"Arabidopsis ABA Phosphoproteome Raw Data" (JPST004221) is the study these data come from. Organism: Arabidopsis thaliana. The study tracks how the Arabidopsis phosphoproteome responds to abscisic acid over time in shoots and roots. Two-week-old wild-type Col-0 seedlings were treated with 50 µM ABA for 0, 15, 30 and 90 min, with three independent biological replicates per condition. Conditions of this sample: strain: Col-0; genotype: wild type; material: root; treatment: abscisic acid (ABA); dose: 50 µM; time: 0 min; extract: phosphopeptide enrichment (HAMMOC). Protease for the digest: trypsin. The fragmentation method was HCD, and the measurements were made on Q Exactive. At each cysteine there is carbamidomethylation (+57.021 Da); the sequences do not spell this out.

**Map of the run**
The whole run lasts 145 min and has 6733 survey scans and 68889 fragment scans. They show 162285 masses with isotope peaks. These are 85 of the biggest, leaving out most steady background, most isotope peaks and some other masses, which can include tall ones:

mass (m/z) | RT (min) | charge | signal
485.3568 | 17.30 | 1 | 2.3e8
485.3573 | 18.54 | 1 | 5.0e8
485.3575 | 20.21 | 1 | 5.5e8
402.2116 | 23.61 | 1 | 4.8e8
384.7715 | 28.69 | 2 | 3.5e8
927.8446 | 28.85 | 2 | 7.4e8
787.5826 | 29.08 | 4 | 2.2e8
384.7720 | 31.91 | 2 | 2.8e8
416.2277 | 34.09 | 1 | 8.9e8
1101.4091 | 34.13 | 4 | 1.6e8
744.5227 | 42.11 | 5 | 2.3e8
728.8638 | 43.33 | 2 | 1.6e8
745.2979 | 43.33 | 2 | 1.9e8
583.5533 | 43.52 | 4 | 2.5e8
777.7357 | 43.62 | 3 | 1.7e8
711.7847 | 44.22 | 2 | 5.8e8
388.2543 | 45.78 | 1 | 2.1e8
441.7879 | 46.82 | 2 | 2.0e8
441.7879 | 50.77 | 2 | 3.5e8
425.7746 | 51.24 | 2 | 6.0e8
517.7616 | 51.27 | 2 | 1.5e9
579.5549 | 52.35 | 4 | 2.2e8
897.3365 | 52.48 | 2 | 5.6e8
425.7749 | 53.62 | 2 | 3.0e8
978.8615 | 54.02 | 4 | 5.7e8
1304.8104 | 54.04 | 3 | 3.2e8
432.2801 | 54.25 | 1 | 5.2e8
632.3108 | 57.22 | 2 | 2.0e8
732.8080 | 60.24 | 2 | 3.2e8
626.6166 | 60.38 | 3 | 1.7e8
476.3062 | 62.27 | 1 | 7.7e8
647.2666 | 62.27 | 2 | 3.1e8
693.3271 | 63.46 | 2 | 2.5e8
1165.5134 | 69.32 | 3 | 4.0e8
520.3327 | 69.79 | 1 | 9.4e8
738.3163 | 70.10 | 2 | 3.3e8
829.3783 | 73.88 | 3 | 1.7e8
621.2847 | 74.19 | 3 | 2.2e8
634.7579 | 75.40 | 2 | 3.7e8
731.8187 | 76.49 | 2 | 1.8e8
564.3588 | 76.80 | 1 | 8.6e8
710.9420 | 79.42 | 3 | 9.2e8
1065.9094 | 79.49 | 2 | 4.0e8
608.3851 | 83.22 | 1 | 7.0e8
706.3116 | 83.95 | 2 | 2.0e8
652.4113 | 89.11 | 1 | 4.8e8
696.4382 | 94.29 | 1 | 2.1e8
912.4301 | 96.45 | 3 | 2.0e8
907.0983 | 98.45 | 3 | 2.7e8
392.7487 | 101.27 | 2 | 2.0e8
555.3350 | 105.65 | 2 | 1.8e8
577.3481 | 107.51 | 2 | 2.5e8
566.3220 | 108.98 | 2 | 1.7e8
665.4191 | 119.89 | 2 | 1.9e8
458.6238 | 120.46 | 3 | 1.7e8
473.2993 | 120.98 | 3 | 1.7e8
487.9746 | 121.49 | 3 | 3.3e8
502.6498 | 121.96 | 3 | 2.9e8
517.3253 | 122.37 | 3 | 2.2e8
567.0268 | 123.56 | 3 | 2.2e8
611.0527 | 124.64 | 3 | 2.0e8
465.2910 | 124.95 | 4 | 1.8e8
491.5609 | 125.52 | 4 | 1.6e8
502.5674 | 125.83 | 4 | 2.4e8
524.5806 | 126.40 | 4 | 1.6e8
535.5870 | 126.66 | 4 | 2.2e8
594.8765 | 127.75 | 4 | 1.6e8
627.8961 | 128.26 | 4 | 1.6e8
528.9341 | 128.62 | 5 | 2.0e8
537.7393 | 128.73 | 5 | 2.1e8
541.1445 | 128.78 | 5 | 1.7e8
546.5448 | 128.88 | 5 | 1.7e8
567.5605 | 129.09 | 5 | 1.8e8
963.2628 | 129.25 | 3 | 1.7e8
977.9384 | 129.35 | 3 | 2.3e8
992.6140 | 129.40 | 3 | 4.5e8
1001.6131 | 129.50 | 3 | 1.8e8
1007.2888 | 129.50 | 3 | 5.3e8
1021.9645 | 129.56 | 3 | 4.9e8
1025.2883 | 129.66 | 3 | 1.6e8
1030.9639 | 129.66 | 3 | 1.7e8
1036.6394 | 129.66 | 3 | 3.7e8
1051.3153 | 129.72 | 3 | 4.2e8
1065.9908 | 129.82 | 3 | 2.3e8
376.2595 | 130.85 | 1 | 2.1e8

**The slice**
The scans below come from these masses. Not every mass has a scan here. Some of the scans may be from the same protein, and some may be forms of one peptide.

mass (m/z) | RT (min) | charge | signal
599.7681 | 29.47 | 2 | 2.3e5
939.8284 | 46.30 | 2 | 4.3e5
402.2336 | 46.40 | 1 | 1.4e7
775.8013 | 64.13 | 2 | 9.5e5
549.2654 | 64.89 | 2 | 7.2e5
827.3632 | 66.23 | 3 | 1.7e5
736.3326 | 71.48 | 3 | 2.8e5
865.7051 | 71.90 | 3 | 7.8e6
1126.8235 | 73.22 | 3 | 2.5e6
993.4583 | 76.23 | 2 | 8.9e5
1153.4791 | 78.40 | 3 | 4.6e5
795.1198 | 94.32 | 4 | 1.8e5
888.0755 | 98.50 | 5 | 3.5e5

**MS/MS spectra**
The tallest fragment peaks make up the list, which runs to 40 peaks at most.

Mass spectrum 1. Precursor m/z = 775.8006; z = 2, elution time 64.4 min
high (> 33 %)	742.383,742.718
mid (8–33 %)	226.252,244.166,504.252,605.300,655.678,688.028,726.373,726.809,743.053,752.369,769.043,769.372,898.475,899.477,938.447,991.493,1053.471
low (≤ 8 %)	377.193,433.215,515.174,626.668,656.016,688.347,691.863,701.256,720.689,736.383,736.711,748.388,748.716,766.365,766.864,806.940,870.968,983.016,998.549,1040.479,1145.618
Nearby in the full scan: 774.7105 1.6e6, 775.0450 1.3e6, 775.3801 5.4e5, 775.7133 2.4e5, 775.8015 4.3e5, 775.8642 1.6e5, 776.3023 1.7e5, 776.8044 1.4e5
Proposed peptide: S(+79.97)GSGEDWFTASGNR
Confidence: 0.45
Other candidates: SGS(+79.97)GEDWFTASGNR, 0.45
The doubt is over which residue is modified.
Marked peaks for the leading candidate: 752.369 is y7, 605.300 is y6, 726.809 is parent-H3PO4 2+, 1053.471 is y9, 504.252 is y5, 938.447 is y8, 433.215 is y4, 701.256 is b7-H3PO4, 515.174 is b6-H3PO4

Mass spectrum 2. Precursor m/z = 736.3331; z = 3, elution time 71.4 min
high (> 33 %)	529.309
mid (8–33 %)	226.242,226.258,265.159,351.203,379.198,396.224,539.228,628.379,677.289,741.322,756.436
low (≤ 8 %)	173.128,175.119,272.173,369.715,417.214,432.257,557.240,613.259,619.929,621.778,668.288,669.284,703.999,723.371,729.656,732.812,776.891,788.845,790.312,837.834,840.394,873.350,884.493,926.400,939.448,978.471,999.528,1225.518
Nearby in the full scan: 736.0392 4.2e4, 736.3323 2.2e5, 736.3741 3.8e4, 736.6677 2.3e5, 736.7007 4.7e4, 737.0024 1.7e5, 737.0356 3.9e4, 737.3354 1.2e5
Proposed peptide: EPGLCPSVS(+79.97)SNDQQVPSAVR
Confidence: 0.55
Other candidates: EPGLCPSVSS(+79.97)NDQQVPSAVR, 0.40
The doubt is over which residue is modified.
Marked peaks for the leading candidate: 529.309 is y5, 628.379 is y6, 756.436 is y7, 539.228 is b5-H2O, 265.159 is y5 2+, 379.198 is b4-H2O, 741.322 is b7, 557.240 is b5, 776.891 is y15-H3PO4 2+, 175.119 is y1, 840.394 is b8, 369.715 is y7-H2O 2+, 884.493 is y8, 999.528 is y9, 1225.518 is b12-H3PO4, 432.257 is y4

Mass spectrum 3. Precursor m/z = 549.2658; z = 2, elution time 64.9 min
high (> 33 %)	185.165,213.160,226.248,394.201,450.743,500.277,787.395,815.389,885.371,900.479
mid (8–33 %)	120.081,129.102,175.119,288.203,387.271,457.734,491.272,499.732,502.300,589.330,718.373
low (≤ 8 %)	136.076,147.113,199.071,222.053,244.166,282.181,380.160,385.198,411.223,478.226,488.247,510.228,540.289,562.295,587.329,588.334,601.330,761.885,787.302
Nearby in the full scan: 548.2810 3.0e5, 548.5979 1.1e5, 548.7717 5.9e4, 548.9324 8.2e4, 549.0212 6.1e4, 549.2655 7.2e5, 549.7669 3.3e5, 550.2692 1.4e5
Proposed peptide: VLS(+79.97)ESDVIR
Confidence: 0.99
Other candidates: nothing close
Marked peaks: 500.277 is parent-H3PO4 2+, 787.395 is y7-H3PO4, 185.165 is a2, 885.371 is y7, 450.743 is y8-H3PO4 2+, 213.160 is b2, 394.201 is y7-H3PO4 2+, 900.479 is y8-H3PO4, 589.330 is y5, 718.373 is y6, 499.732 is y8 2+, 175.119 is y1, 502.300 is y4, 288.203 is y2, 387.271 is y3, 411.223 is b4-H3PO4, 282.181 is b3-H3PO4, 380.160 is b3

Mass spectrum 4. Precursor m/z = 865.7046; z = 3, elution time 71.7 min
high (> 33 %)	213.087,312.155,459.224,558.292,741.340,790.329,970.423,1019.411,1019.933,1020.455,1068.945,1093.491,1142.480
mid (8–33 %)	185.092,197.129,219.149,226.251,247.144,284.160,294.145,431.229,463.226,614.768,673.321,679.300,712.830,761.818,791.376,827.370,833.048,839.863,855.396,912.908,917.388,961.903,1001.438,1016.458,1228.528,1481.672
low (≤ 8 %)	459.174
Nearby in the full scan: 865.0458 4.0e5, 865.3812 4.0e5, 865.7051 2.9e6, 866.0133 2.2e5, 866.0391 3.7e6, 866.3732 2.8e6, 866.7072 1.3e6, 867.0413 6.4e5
Proposed peptide: DPVFVDDEVGPVGS(+79.97)THGQTDSSNR
Confidence: 0.55
Other candidates: DPVFVDDEVGPVGST(+79.97)HGQTDSSNR, 0.40
The doubt is over which residue is modified.
Marked peaks for the leading candidate: 312.155 is b3, 790.329 is y15 2+, 741.340 is y15-H3PO4 2+, 459.224 is b4, 1019.411 is y19 2+, 1142.480 is y21 2+, 1068.945 is y20 2+, 970.423 is y19-H3PO4 2+, 213.087 is b2, 1093.491 is y21-H3PO4 2+, 558.292 is b5, 833.048 is parent-H3PO4 3+, 185.092 is a2, 463.226 is y4, 614.768 is y12-H3PO4 2+, 761.818 is y14 2+, 712.830 is y14-H3PO4 2+, 961.903 is y18 2+, 839.863 is y16 2+, 1228.528 is y12-H3PO4, 1481.672 is y15-H3PO4, 1016.458 is b9, 912.908 is y18-H3PO4 2+, 431.229 is a4, 917.388 is b8, 294.145 is b3-H2O, 219.149 is int(VF-CO), 855.396 is y17-H3PO4 2+, 1001.438 is y9, 679.300 is y6, 197.129 is int(PV), 284.160 is a3, 673.321 is b6, 247.144 is int(VF), 459.174 is int(VDDE)

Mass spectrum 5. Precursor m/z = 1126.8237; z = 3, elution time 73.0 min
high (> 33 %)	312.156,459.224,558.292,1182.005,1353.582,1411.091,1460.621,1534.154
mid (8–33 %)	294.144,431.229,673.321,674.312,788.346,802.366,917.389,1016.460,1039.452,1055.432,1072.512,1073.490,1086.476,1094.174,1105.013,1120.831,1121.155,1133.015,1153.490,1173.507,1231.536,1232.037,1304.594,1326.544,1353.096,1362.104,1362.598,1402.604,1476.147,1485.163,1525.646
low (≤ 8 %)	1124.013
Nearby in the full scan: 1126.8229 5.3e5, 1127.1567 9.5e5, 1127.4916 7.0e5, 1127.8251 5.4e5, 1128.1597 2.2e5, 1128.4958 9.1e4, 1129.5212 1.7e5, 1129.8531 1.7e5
Proposed peptide: DPVFVDDEVGPVGSTHGQTDSS(+79.97)NRQPANQASS
Confidence: 0.50
Other candidates: DPVFVDDEVGPVGSTHGQTDS(+79.97)SNRQPANQASS, 0.35
The doubt is over which residue is modified.
Marked peaks for the leading candidate: 312.156 is b3, 459.224 is b4, 1182.005 is y23 2+, 1353.582 is y26 2+, 558.292 is b5, 1411.091 is y27 2+, 1460.621 is y28 2+, 1534.154 is y29 2+, 674.312 is y7, 1362.598 is y27-H3PO4 2+ isotope, 1121.155 is parent-NH3 3+, 1133.015 is y23-H3PO4 2+, 1016.460 is b9, 917.389 is b8, 1232.037 is y24 2+ isotope, 1153.490 is y22 2+, 1055.432 is y20 2+, 1362.104 is y27-H3PO4 2+, 1231.536 is y24 2+, 1525.646 is y29-NH3 2+, 673.321 is b6, 294.144 is b3-H2O, 431.229 is a4, 788.346 is b7, 1072.512 is y10, 1326.544 is y12, 802.366 is y8, 1304.594 is y26-H3PO4 2+

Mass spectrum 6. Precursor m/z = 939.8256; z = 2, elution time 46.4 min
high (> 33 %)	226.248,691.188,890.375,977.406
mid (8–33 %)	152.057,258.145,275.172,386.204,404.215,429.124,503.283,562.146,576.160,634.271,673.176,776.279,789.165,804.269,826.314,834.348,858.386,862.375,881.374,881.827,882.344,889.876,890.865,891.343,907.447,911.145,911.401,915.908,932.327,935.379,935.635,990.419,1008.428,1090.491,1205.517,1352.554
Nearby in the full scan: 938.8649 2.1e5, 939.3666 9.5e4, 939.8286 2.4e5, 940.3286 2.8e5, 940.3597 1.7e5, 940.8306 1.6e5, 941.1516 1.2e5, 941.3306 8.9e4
Proposed peptide: (+42.01)-SDS(+79.97)DM(+15.99)DIDDDEVEQK
Confidence: 0.55
Other candidates: (+42.01)-S(+79.97)DSDM(+15.99)DIDDDEVEQK, 0.45
The doubt is over which residue is modified.
Marked peaks for the leading candidate: 977.406 is y8, 691.188 is b6-H3PO4, 404.215 is y3, 1205.517 is y10, 826.314 is y14-H3PO4 2+, 1090.491 is y9, 804.269 is b7-H3PO4, 386.204 is y3-H2O, 429.124 is b4-H3PO4, 503.283 is y4, 275.172 is y2, 576.160 is b5-H3PO4, 862.375 is y7, 258.145 is y2-NH3, 789.165 is b6, 1352.554 is y11

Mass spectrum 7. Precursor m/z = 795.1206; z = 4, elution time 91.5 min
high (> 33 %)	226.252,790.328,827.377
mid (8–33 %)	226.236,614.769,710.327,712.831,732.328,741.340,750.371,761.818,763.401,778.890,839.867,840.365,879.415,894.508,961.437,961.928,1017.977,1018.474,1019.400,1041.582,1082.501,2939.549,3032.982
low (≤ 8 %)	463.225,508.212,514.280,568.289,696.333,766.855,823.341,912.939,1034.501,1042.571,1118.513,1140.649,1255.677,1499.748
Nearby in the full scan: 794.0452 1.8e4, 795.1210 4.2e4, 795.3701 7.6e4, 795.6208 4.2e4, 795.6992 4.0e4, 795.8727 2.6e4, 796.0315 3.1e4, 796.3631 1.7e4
Proposed peptide: LLAERDPVFVDDEVGPVGSTHGQT(+79.97)DSSNR
Confidence: 0.35
Other candidates: LLAERDPVFVDDEVGPVGS(+79.97)THGQTDSSNR, 0.25; LLAERDPVFVDDEVGPVGST(+79.97)HGQTDSSNR, 0.15; LLAERDPVFVDDEVGPVGSTHGQTDS(+79.97)SNR, 0.05
The doubt is over which residue is modified.
Marked peaks for the leading candidate: 827.377 is y23 3+, 790.328 is y15 2+, 741.340 is y15-H3PO4 2+, 761.818 is y14 2+, 750.371 is b13 2+, 894.508 is b8, 712.831 is y14-H3PO4 2+, 840.365 is y16 2+ isotope, 839.867 is y16 2+, 1041.582 is b9, 614.769 is y12-H3PO4 2+, 1019.400 is y19 2+, 1140.649 is b10, 463.225 is y4, 1255.677 is b11, 508.212 is y14 3+, 1499.748 is b13, 766.855 is y28 4+

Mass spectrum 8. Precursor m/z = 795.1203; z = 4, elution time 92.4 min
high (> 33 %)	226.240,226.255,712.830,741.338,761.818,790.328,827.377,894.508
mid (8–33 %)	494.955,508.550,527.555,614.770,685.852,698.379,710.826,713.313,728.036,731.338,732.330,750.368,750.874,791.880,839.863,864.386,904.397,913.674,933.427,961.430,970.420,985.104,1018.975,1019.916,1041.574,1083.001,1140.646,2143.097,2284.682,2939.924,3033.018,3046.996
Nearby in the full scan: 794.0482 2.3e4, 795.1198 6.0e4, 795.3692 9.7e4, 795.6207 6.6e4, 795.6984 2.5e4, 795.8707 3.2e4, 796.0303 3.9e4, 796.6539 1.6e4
Proposed peptide: LLAERDPVFVDDEVGPVGS(+79.97)THGQTDSSNR
Confidence: 0.40
Other candidates: LLAERDPVFVDDEVGPVGST(+79.97)HGQTDSSNR, 0.20; LLAERDPVFVDDEVGPVGSTHGQTDS(+79.97)SNR, 0.15; LLAERDPVFVDDEVGPVGSTHGQTDSS(+79.97)NR, 0.10
The doubt is over which residue is modified.
Marked peaks for the leading candidate: 790.328 is y15 2+, 827.377 is y23 3+, 741.338 is y15-H3PO4 2+, 761.818 is y14 2+, 894.508 is b8, 712.830 is y14-H3PO4 2+, 1041.574 is b9, 750.874 is b13 2+ isotope, 839.863 is y16 2+, 750.368 is b13 2+, 614.770 is y12-H3PO4 2+, 970.420 is y19-H3PO4 2+, 698.379 is b6, 1140.646 is b10, 864.386 is y8, 904.397 is y17 2+, 685.852 is b12 2+

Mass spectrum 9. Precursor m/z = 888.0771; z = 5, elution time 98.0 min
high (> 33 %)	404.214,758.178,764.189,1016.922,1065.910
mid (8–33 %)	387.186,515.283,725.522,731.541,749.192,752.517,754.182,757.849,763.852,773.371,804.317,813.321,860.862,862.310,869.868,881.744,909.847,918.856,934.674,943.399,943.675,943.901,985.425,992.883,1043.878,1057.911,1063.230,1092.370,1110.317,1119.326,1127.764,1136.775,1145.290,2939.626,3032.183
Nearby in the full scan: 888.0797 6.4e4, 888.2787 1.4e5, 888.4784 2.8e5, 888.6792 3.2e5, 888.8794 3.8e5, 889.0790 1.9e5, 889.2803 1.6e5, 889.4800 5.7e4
Proposed peptide: no reliable match

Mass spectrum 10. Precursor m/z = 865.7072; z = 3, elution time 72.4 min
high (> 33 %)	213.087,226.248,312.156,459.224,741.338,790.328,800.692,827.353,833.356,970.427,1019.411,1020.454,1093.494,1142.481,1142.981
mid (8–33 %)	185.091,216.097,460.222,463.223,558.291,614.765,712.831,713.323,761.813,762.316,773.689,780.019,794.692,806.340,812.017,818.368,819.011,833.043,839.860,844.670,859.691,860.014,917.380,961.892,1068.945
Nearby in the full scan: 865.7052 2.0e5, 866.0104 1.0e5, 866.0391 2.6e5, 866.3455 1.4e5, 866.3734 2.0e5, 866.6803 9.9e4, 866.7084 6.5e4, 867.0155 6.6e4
Proposed peptide: DPVFVDDEVGPVGS(+79.97)THGQTDSSNR
Confidence: 0.35
Other candidates: DPVFVDDEVGPVGSTHGQT(+79.97)DSSNR, 0.25; DPVFVDDEVGPVGST(+79.97)HGQTDSSNR, 0.20
The doubt is over which residue is modified.
Marked peaks for the leading candidate: 312.156 is b3, 1142.981 is y21 2+ isotope, 459.224 is b4, 741.338 is y15-H3PO4 2+, 790.328 is y15 2+, 1019.411 is y19 2+, 1093.494 is y21-H3PO4 2+, 1142.481 is y21 2+, 213.087 is b2, 970.427 is y19-H3PO4 2+, 1068.945 is y20 2+, 558.291 is b5, 833.043 is parent-H3PO4 3+, 712.831 is y14-H3PO4 2+, 762.316 is y14 2+ isotope, 185.091 is a2, 463.223 is y4, 961.892 is y18 2+, 614.765 is y12-H3PO4 2+, 761.813 is y14 2+, 859.691 is parent-H2O 3+, 839.860 is y16 2+, 917.380 is b8

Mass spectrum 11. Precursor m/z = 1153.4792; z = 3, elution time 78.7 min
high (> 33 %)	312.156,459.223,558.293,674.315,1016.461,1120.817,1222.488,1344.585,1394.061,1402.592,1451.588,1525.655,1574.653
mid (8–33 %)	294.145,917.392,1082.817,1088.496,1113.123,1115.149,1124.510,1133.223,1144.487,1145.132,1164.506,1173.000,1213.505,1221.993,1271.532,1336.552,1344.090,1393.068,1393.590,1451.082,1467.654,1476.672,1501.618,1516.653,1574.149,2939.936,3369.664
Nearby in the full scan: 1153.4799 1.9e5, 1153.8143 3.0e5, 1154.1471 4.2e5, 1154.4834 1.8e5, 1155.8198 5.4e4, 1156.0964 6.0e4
Proposed peptide: DPVFVDDEVGPVGSTHGQTDS(+79.97)S(+79.97)NRQPANQASS
Confidence: 0.25
Other candidates: DPVFVDDEVGPVGS(+79.97)THGQTDS(+79.97)SNRQPANQASS, 0.10; DPVFVDDEVGPVGS(+79.97)THGQTDSS(+79.97)NRQPANQASS, 0.10; DPVFVDDEVGPVGSTHGQT(+79.97)DS(+79.97)SNRQPANQASS, 0.10
The doubt is over which residue is modified.
Marked peaks for the leading candidate: 312.156 is b3, 459.223 is b4, 558.293 is b5, 1222.488 is y11-NH3, 1451.588 is y27 2+ isotope, 1016.461 is b9, 674.315 is y7, 1574.653 is y29 2+ isotope, 1120.817 is parent-H3PO4 3+, 1344.585 is y26-H3PO4 2+, 1173.000 is y23-H3PO4 2+, 1221.993 is y23 2+, 1144.487 is y22-H3PO4 2+, 1393.068 is b25 2+, 1574.149 is y29 2+, 917.392 is b8, 1344.090 is b25-H3PO4 2+, 1451.082 is y27 2+, 294.145 is b3-H2O, 1271.532 is y24 2+

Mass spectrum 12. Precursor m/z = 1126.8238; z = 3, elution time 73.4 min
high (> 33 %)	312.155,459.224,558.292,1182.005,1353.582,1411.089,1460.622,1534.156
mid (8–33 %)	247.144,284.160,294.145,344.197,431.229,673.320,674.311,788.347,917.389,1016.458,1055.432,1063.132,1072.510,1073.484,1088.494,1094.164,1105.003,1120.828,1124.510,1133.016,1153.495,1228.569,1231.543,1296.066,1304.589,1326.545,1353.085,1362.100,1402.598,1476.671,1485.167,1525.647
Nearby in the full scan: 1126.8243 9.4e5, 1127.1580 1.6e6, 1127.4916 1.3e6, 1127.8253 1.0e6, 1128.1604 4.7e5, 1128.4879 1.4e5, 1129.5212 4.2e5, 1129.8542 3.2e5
Proposed peptide: DPVFVDDEVGPVGSTHGQTDSS(+79.97)NRQPANQASS
Confidence: 0.50
Other candidates: DPVFVDDEVGPVGSTHGQTDS(+79.97)SNRQPANQASS, 0.35
The doubt is over which residue is modified.
Marked peaks for the leading candidate: 312.155 is b3, 459.224 is b4, 1182.005 is y23 2+, 558.292 is b5, 1534.156 is y29 2+, 1353.582 is y26 2+, 1460.622 is y28 2+, 1411.089 is y27 2+, 1016.458 is b9, 674.311 is y7, 917.389 is b8, 1133.016 is y23-H3PO4 2+, 1353.085 is b25 2+, 1231.543 is y24 2+, 1153.495 is y22 2+, 1362.100 is y27-H3PO4 2+, 1055.432 is y20 2+, 1094.164 is parent-H3PO4 3+, 431.229 is a4, 673.320 is b6, 1525.647 is y29-NH3 2+, 1296.066 is y25 2+, 294.145 is b3-H2O, 1073.484 is b10, 788.347 is b7, 1072.510 is y10, 1304.589 is y26-H3PO4 2+, 1326.545 is y12, 1228.569 is y12-H3PO4, 284.160 is a3, 247.144 is int(VF), 344.197 is int(PVF), 1120.828 is parent-H2O 3+

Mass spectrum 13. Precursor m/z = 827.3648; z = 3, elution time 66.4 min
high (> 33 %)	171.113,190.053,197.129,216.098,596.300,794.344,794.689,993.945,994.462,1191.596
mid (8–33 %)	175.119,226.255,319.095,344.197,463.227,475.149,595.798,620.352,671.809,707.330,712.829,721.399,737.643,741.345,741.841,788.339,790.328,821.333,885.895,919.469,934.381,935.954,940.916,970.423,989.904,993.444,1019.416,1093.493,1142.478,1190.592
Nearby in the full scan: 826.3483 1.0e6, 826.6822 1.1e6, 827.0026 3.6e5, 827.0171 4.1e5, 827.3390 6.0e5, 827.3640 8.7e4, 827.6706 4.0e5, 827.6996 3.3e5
Proposed peptide: PVFVDDEVGPVGS(+79.97)THGQTDSSNR
Confidence: 0.35
Other candidates: PVFVDDEVGPVGSTHGQT(+79.97)DSSNR, 0.30; PVFVDDEVGPVGST(+79.97)HGQTDSSNR, 0.25
The doubt is over which residue is modified.
Marked peaks for the leading candidate: 197.129 is b2, 741.841 is y15-H3PO4 2+ isotope, 741.345 is y15-H3PO4 2+, 790.328 is y15 2+, 1142.478 is y21 2+, 344.197 is b3, 970.423 is y19-H3PO4 2+, 1093.493 is y21-H3PO4 2+, 463.227 is y4, 712.829 is y14-H3PO4 2+, 1019.416 is y19 2+, 175.119 is y1

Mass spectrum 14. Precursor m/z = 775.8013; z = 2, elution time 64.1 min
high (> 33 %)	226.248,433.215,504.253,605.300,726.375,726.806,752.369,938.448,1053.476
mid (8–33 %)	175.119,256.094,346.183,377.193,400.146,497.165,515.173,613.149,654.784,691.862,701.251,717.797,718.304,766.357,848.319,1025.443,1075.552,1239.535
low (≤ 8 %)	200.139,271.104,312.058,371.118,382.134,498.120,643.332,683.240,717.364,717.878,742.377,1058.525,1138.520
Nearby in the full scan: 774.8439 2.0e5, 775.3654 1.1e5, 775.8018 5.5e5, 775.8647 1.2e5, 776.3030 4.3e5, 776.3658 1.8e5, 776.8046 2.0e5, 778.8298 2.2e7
Proposed peptide: SGS(+79.97)GEDWFTASGNR
Confidence: 0.95
Other candidates: S(+79.97)GSGEDWFTASGNR, 0.05
The doubt is over which residue is modified.
Marked peaks for the leading candidate: 605.300 is y6, 752.369 is y7, 726.806 is parent-H3PO4 2+, 1053.476 is y9, 938.448 is y8, 504.253 is y5, 433.215 is y4, 654.784 is y12-H3PO4 2+, 400.146 is b5-H3PO4, 346.183 is y3, 701.251 is b7-H3PO4, 848.319 is b8-H3PO4, 515.173 is b6-H3PO4, 613.149 is b6, 1239.535 is y11, 175.119 is y1, 271.104 is b4-H3PO4, 312.058 is b3, 498.120 is b5

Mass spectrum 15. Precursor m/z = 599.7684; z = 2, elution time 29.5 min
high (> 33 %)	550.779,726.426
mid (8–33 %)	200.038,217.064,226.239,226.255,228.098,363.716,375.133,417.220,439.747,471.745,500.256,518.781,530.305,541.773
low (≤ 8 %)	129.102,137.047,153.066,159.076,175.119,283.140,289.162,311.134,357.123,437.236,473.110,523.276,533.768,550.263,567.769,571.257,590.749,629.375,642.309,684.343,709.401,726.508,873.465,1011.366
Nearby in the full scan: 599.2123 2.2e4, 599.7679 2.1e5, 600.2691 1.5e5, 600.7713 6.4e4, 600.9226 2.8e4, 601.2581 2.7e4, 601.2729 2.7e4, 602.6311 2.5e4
Proposed peptide: TGS(+79.97)M(+15.99)PVLQNR
Confidence: 0.99
Other candidates: nothing close
Marked peaks: 726.426 is y6, 550.779 is parent-H3PO4 2+, 471.745 is y8-H3PO4 2+, 530.305 is y4, 375.133 is b4-H3PO4, 363.716 is y6 2+, 417.220 is y3, 500.256 is y9-H3PO4 2+, 228.098 is b3-H3PO4, 289.162 is y2, 629.375 is y5, 175.119 is y1, 437.236 is y7 2+, 709.401 is y6-NH3, 567.769 is parent-CH4SO 2+, 873.465 is y7, 571.257 is b6-H3PO4, 473.110 is b4, 159.076 is b2, 684.343 is b7-H3PO4

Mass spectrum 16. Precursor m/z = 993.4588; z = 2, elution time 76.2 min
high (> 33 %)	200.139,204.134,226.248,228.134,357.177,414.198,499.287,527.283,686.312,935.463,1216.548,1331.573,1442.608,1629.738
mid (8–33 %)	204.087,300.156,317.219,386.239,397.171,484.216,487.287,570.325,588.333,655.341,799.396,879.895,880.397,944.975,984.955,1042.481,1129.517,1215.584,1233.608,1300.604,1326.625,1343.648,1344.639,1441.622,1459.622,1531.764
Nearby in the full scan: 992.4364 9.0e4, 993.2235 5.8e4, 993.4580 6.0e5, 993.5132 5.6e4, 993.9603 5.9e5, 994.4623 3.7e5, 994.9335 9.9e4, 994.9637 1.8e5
Proposed peptide: NLEGIQDSSDQITTS(+79.97)LGK
Confidence: 0.98
Other candidates: nothing close
Marked peaks: 228.134 is b2, 414.198 is b4, 200.139 is a2, 686.312 is y6, 1442.608 is y13-NH3, 357.177 is b3, 1331.573 is y12, 204.134 is y2, 1629.738 is y15, 1216.548 is y11, 527.283 is b5, 499.287 is a5, 1129.517 is y10, 1300.604 is b12, 880.397 is y16 2+ isotope, 588.333 is y6-H3PO4, 386.239 is y4-H3PO4, 487.287 is y5-H3PO4, 799.396 is y7, 1459.622 is y13, 484.216 is y4, 879.895 is y16 2+, 655.341 is b6, 397.171 is b4-NH3, 1042.481 is y9, 317.219 is y3, 1441.622 is y13-H2O, 1531.764 is y15-H3PO4, 300.156 is int(LEG)

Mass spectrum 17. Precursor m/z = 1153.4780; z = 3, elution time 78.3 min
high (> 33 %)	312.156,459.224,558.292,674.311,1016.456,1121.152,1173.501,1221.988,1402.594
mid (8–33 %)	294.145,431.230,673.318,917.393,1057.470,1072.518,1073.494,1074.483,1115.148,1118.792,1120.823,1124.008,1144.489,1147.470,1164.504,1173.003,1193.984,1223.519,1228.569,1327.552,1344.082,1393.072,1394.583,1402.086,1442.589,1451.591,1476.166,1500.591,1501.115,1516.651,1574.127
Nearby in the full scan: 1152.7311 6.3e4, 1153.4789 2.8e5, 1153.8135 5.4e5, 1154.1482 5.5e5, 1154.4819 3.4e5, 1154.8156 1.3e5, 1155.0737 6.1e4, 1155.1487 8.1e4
Proposed peptide: DPVFVDDEVGPVGS(+79.97)THGQTDSS(+79.97)NRQPANQASS
Confidence: 0.25
Other candidates: DPVFVDDEVGPVGS(+79.97)THGQTDS(+79.97)SNRQPANQASS, 0.20; DPVFVDDEVGPVGST(+79.97)HGQTDSS(+79.97)NRQPANQASS, 0.10; DPVFVDDEVGPVGSTHGQT(+79.97)DSS(+79.97)NRQPANQASS, 0.10
The doubt is over which residue is modified.
Marked peaks for the leading candidate: 312.156 is b3, 459.224 is b4, 1121.152 is parent-H3PO4 3+ isotope, 1173.501 is y23-H3PO4 2+ isotope, 558.292 is b5, 674.311 is y7, 1016.456 is b9, 1221.988 is y23 2+, 1402.594 is y27-H3PO4 2+ isotope, 917.393 is b8, 1173.003 is y23-H3PO4 2+, 1574.127 is y29 2+, 1120.823 is parent-H3PO4 3+, 1500.591 is y28 2+, 1228.569 is y12-H3PO4, 431.230 is a4, 673.318 is b6, 1402.086 is y27-H3PO4 2+, 1073.494 is b10, 1393.072 is b25 2+, 1327.552 is y25-NH3 2+, 294.145 is b3-H2O, 1147.470 is parent-H2O 3+, 1144.489 is y22-H3PO4 2+, 1344.082 is b25-H3PO4 2+, 1072.518 is y10

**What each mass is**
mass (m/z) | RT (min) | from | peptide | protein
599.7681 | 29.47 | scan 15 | TGS(+79.97)M(+15.99)PVLQNR | Tetratricopeptide repeat (TPR)-like superfamily protein (A0A5S9XTS0)
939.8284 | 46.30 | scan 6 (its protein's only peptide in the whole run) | (+42.01)-SDS(+79.97)DM(+15.99)DIDDDEVEQK (site uncertain) | FES1 (rests on one peptide)
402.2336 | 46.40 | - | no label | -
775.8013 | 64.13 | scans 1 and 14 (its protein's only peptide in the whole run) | SGS(+79.97)GEDWFTASGNR (site uncertain) | hypothetical protein (A0A7G2E2D3) (rests on one peptide)
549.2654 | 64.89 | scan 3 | VLS(+79.97)ESDVIR | Tetratricopeptide repeat (TPR)-like superfamily protein (A0A5S9XTS0)
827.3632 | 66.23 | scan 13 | PVFVDDEVGPVGS(+79.97)THGQTDSSNR (site uncertain) | At5g45490
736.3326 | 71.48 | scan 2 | EPGLCPSVS(+79.97)SNDQQVPSAVR (site uncertain) | CRY2
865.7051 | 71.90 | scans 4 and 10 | DPVFVDDEVGPVGS(+79.97)THGQTDSSNR (site uncertain) | At5g45490
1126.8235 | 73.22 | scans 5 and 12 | DPVFVDDEVGPVGSTHGQTDSS(+79.97)NRQPANQASS (site uncertain) | At5g45490
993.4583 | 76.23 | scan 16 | NLEGIQDSSDQITTS(+79.97)LGK | CRY2
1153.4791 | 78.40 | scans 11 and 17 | DPVFVDDEVGPVGS(+79.97)THGQTDSS(+79.97)NRQPANQASS (only a guess) | At5g45490, if the peptide is right
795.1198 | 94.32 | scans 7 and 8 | LLAERDPVFVDDEVGPVGS(+79.97)THGQTDSSNR (site uncertain) | At5g45490
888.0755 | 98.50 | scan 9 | no label | -

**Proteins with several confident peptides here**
- Scans 2 and 16: 2 peptides of Cryptochrome-2 (CRY2, Q96524). These scans cover residues 517-536 and 591-608 of its 612 residues.
- Scans 3 and 15: 2 peptides of Tetratricopeptide repeat (TPR)-like superfamily protein (C24_LOCUS18397, A0A5S9XTS0). These scans cover residues 8-17 and 64-72 of its 276 residues.
- Scans 4, 5, 7, 8, 10, 12 and 13: 4 peptides of Probable disease resistance protein At5g45490 (At5g45490, Q9FHI7). These scans cover residues 318-354 of its 354 residues. Scans 11 and 17 may belong here too.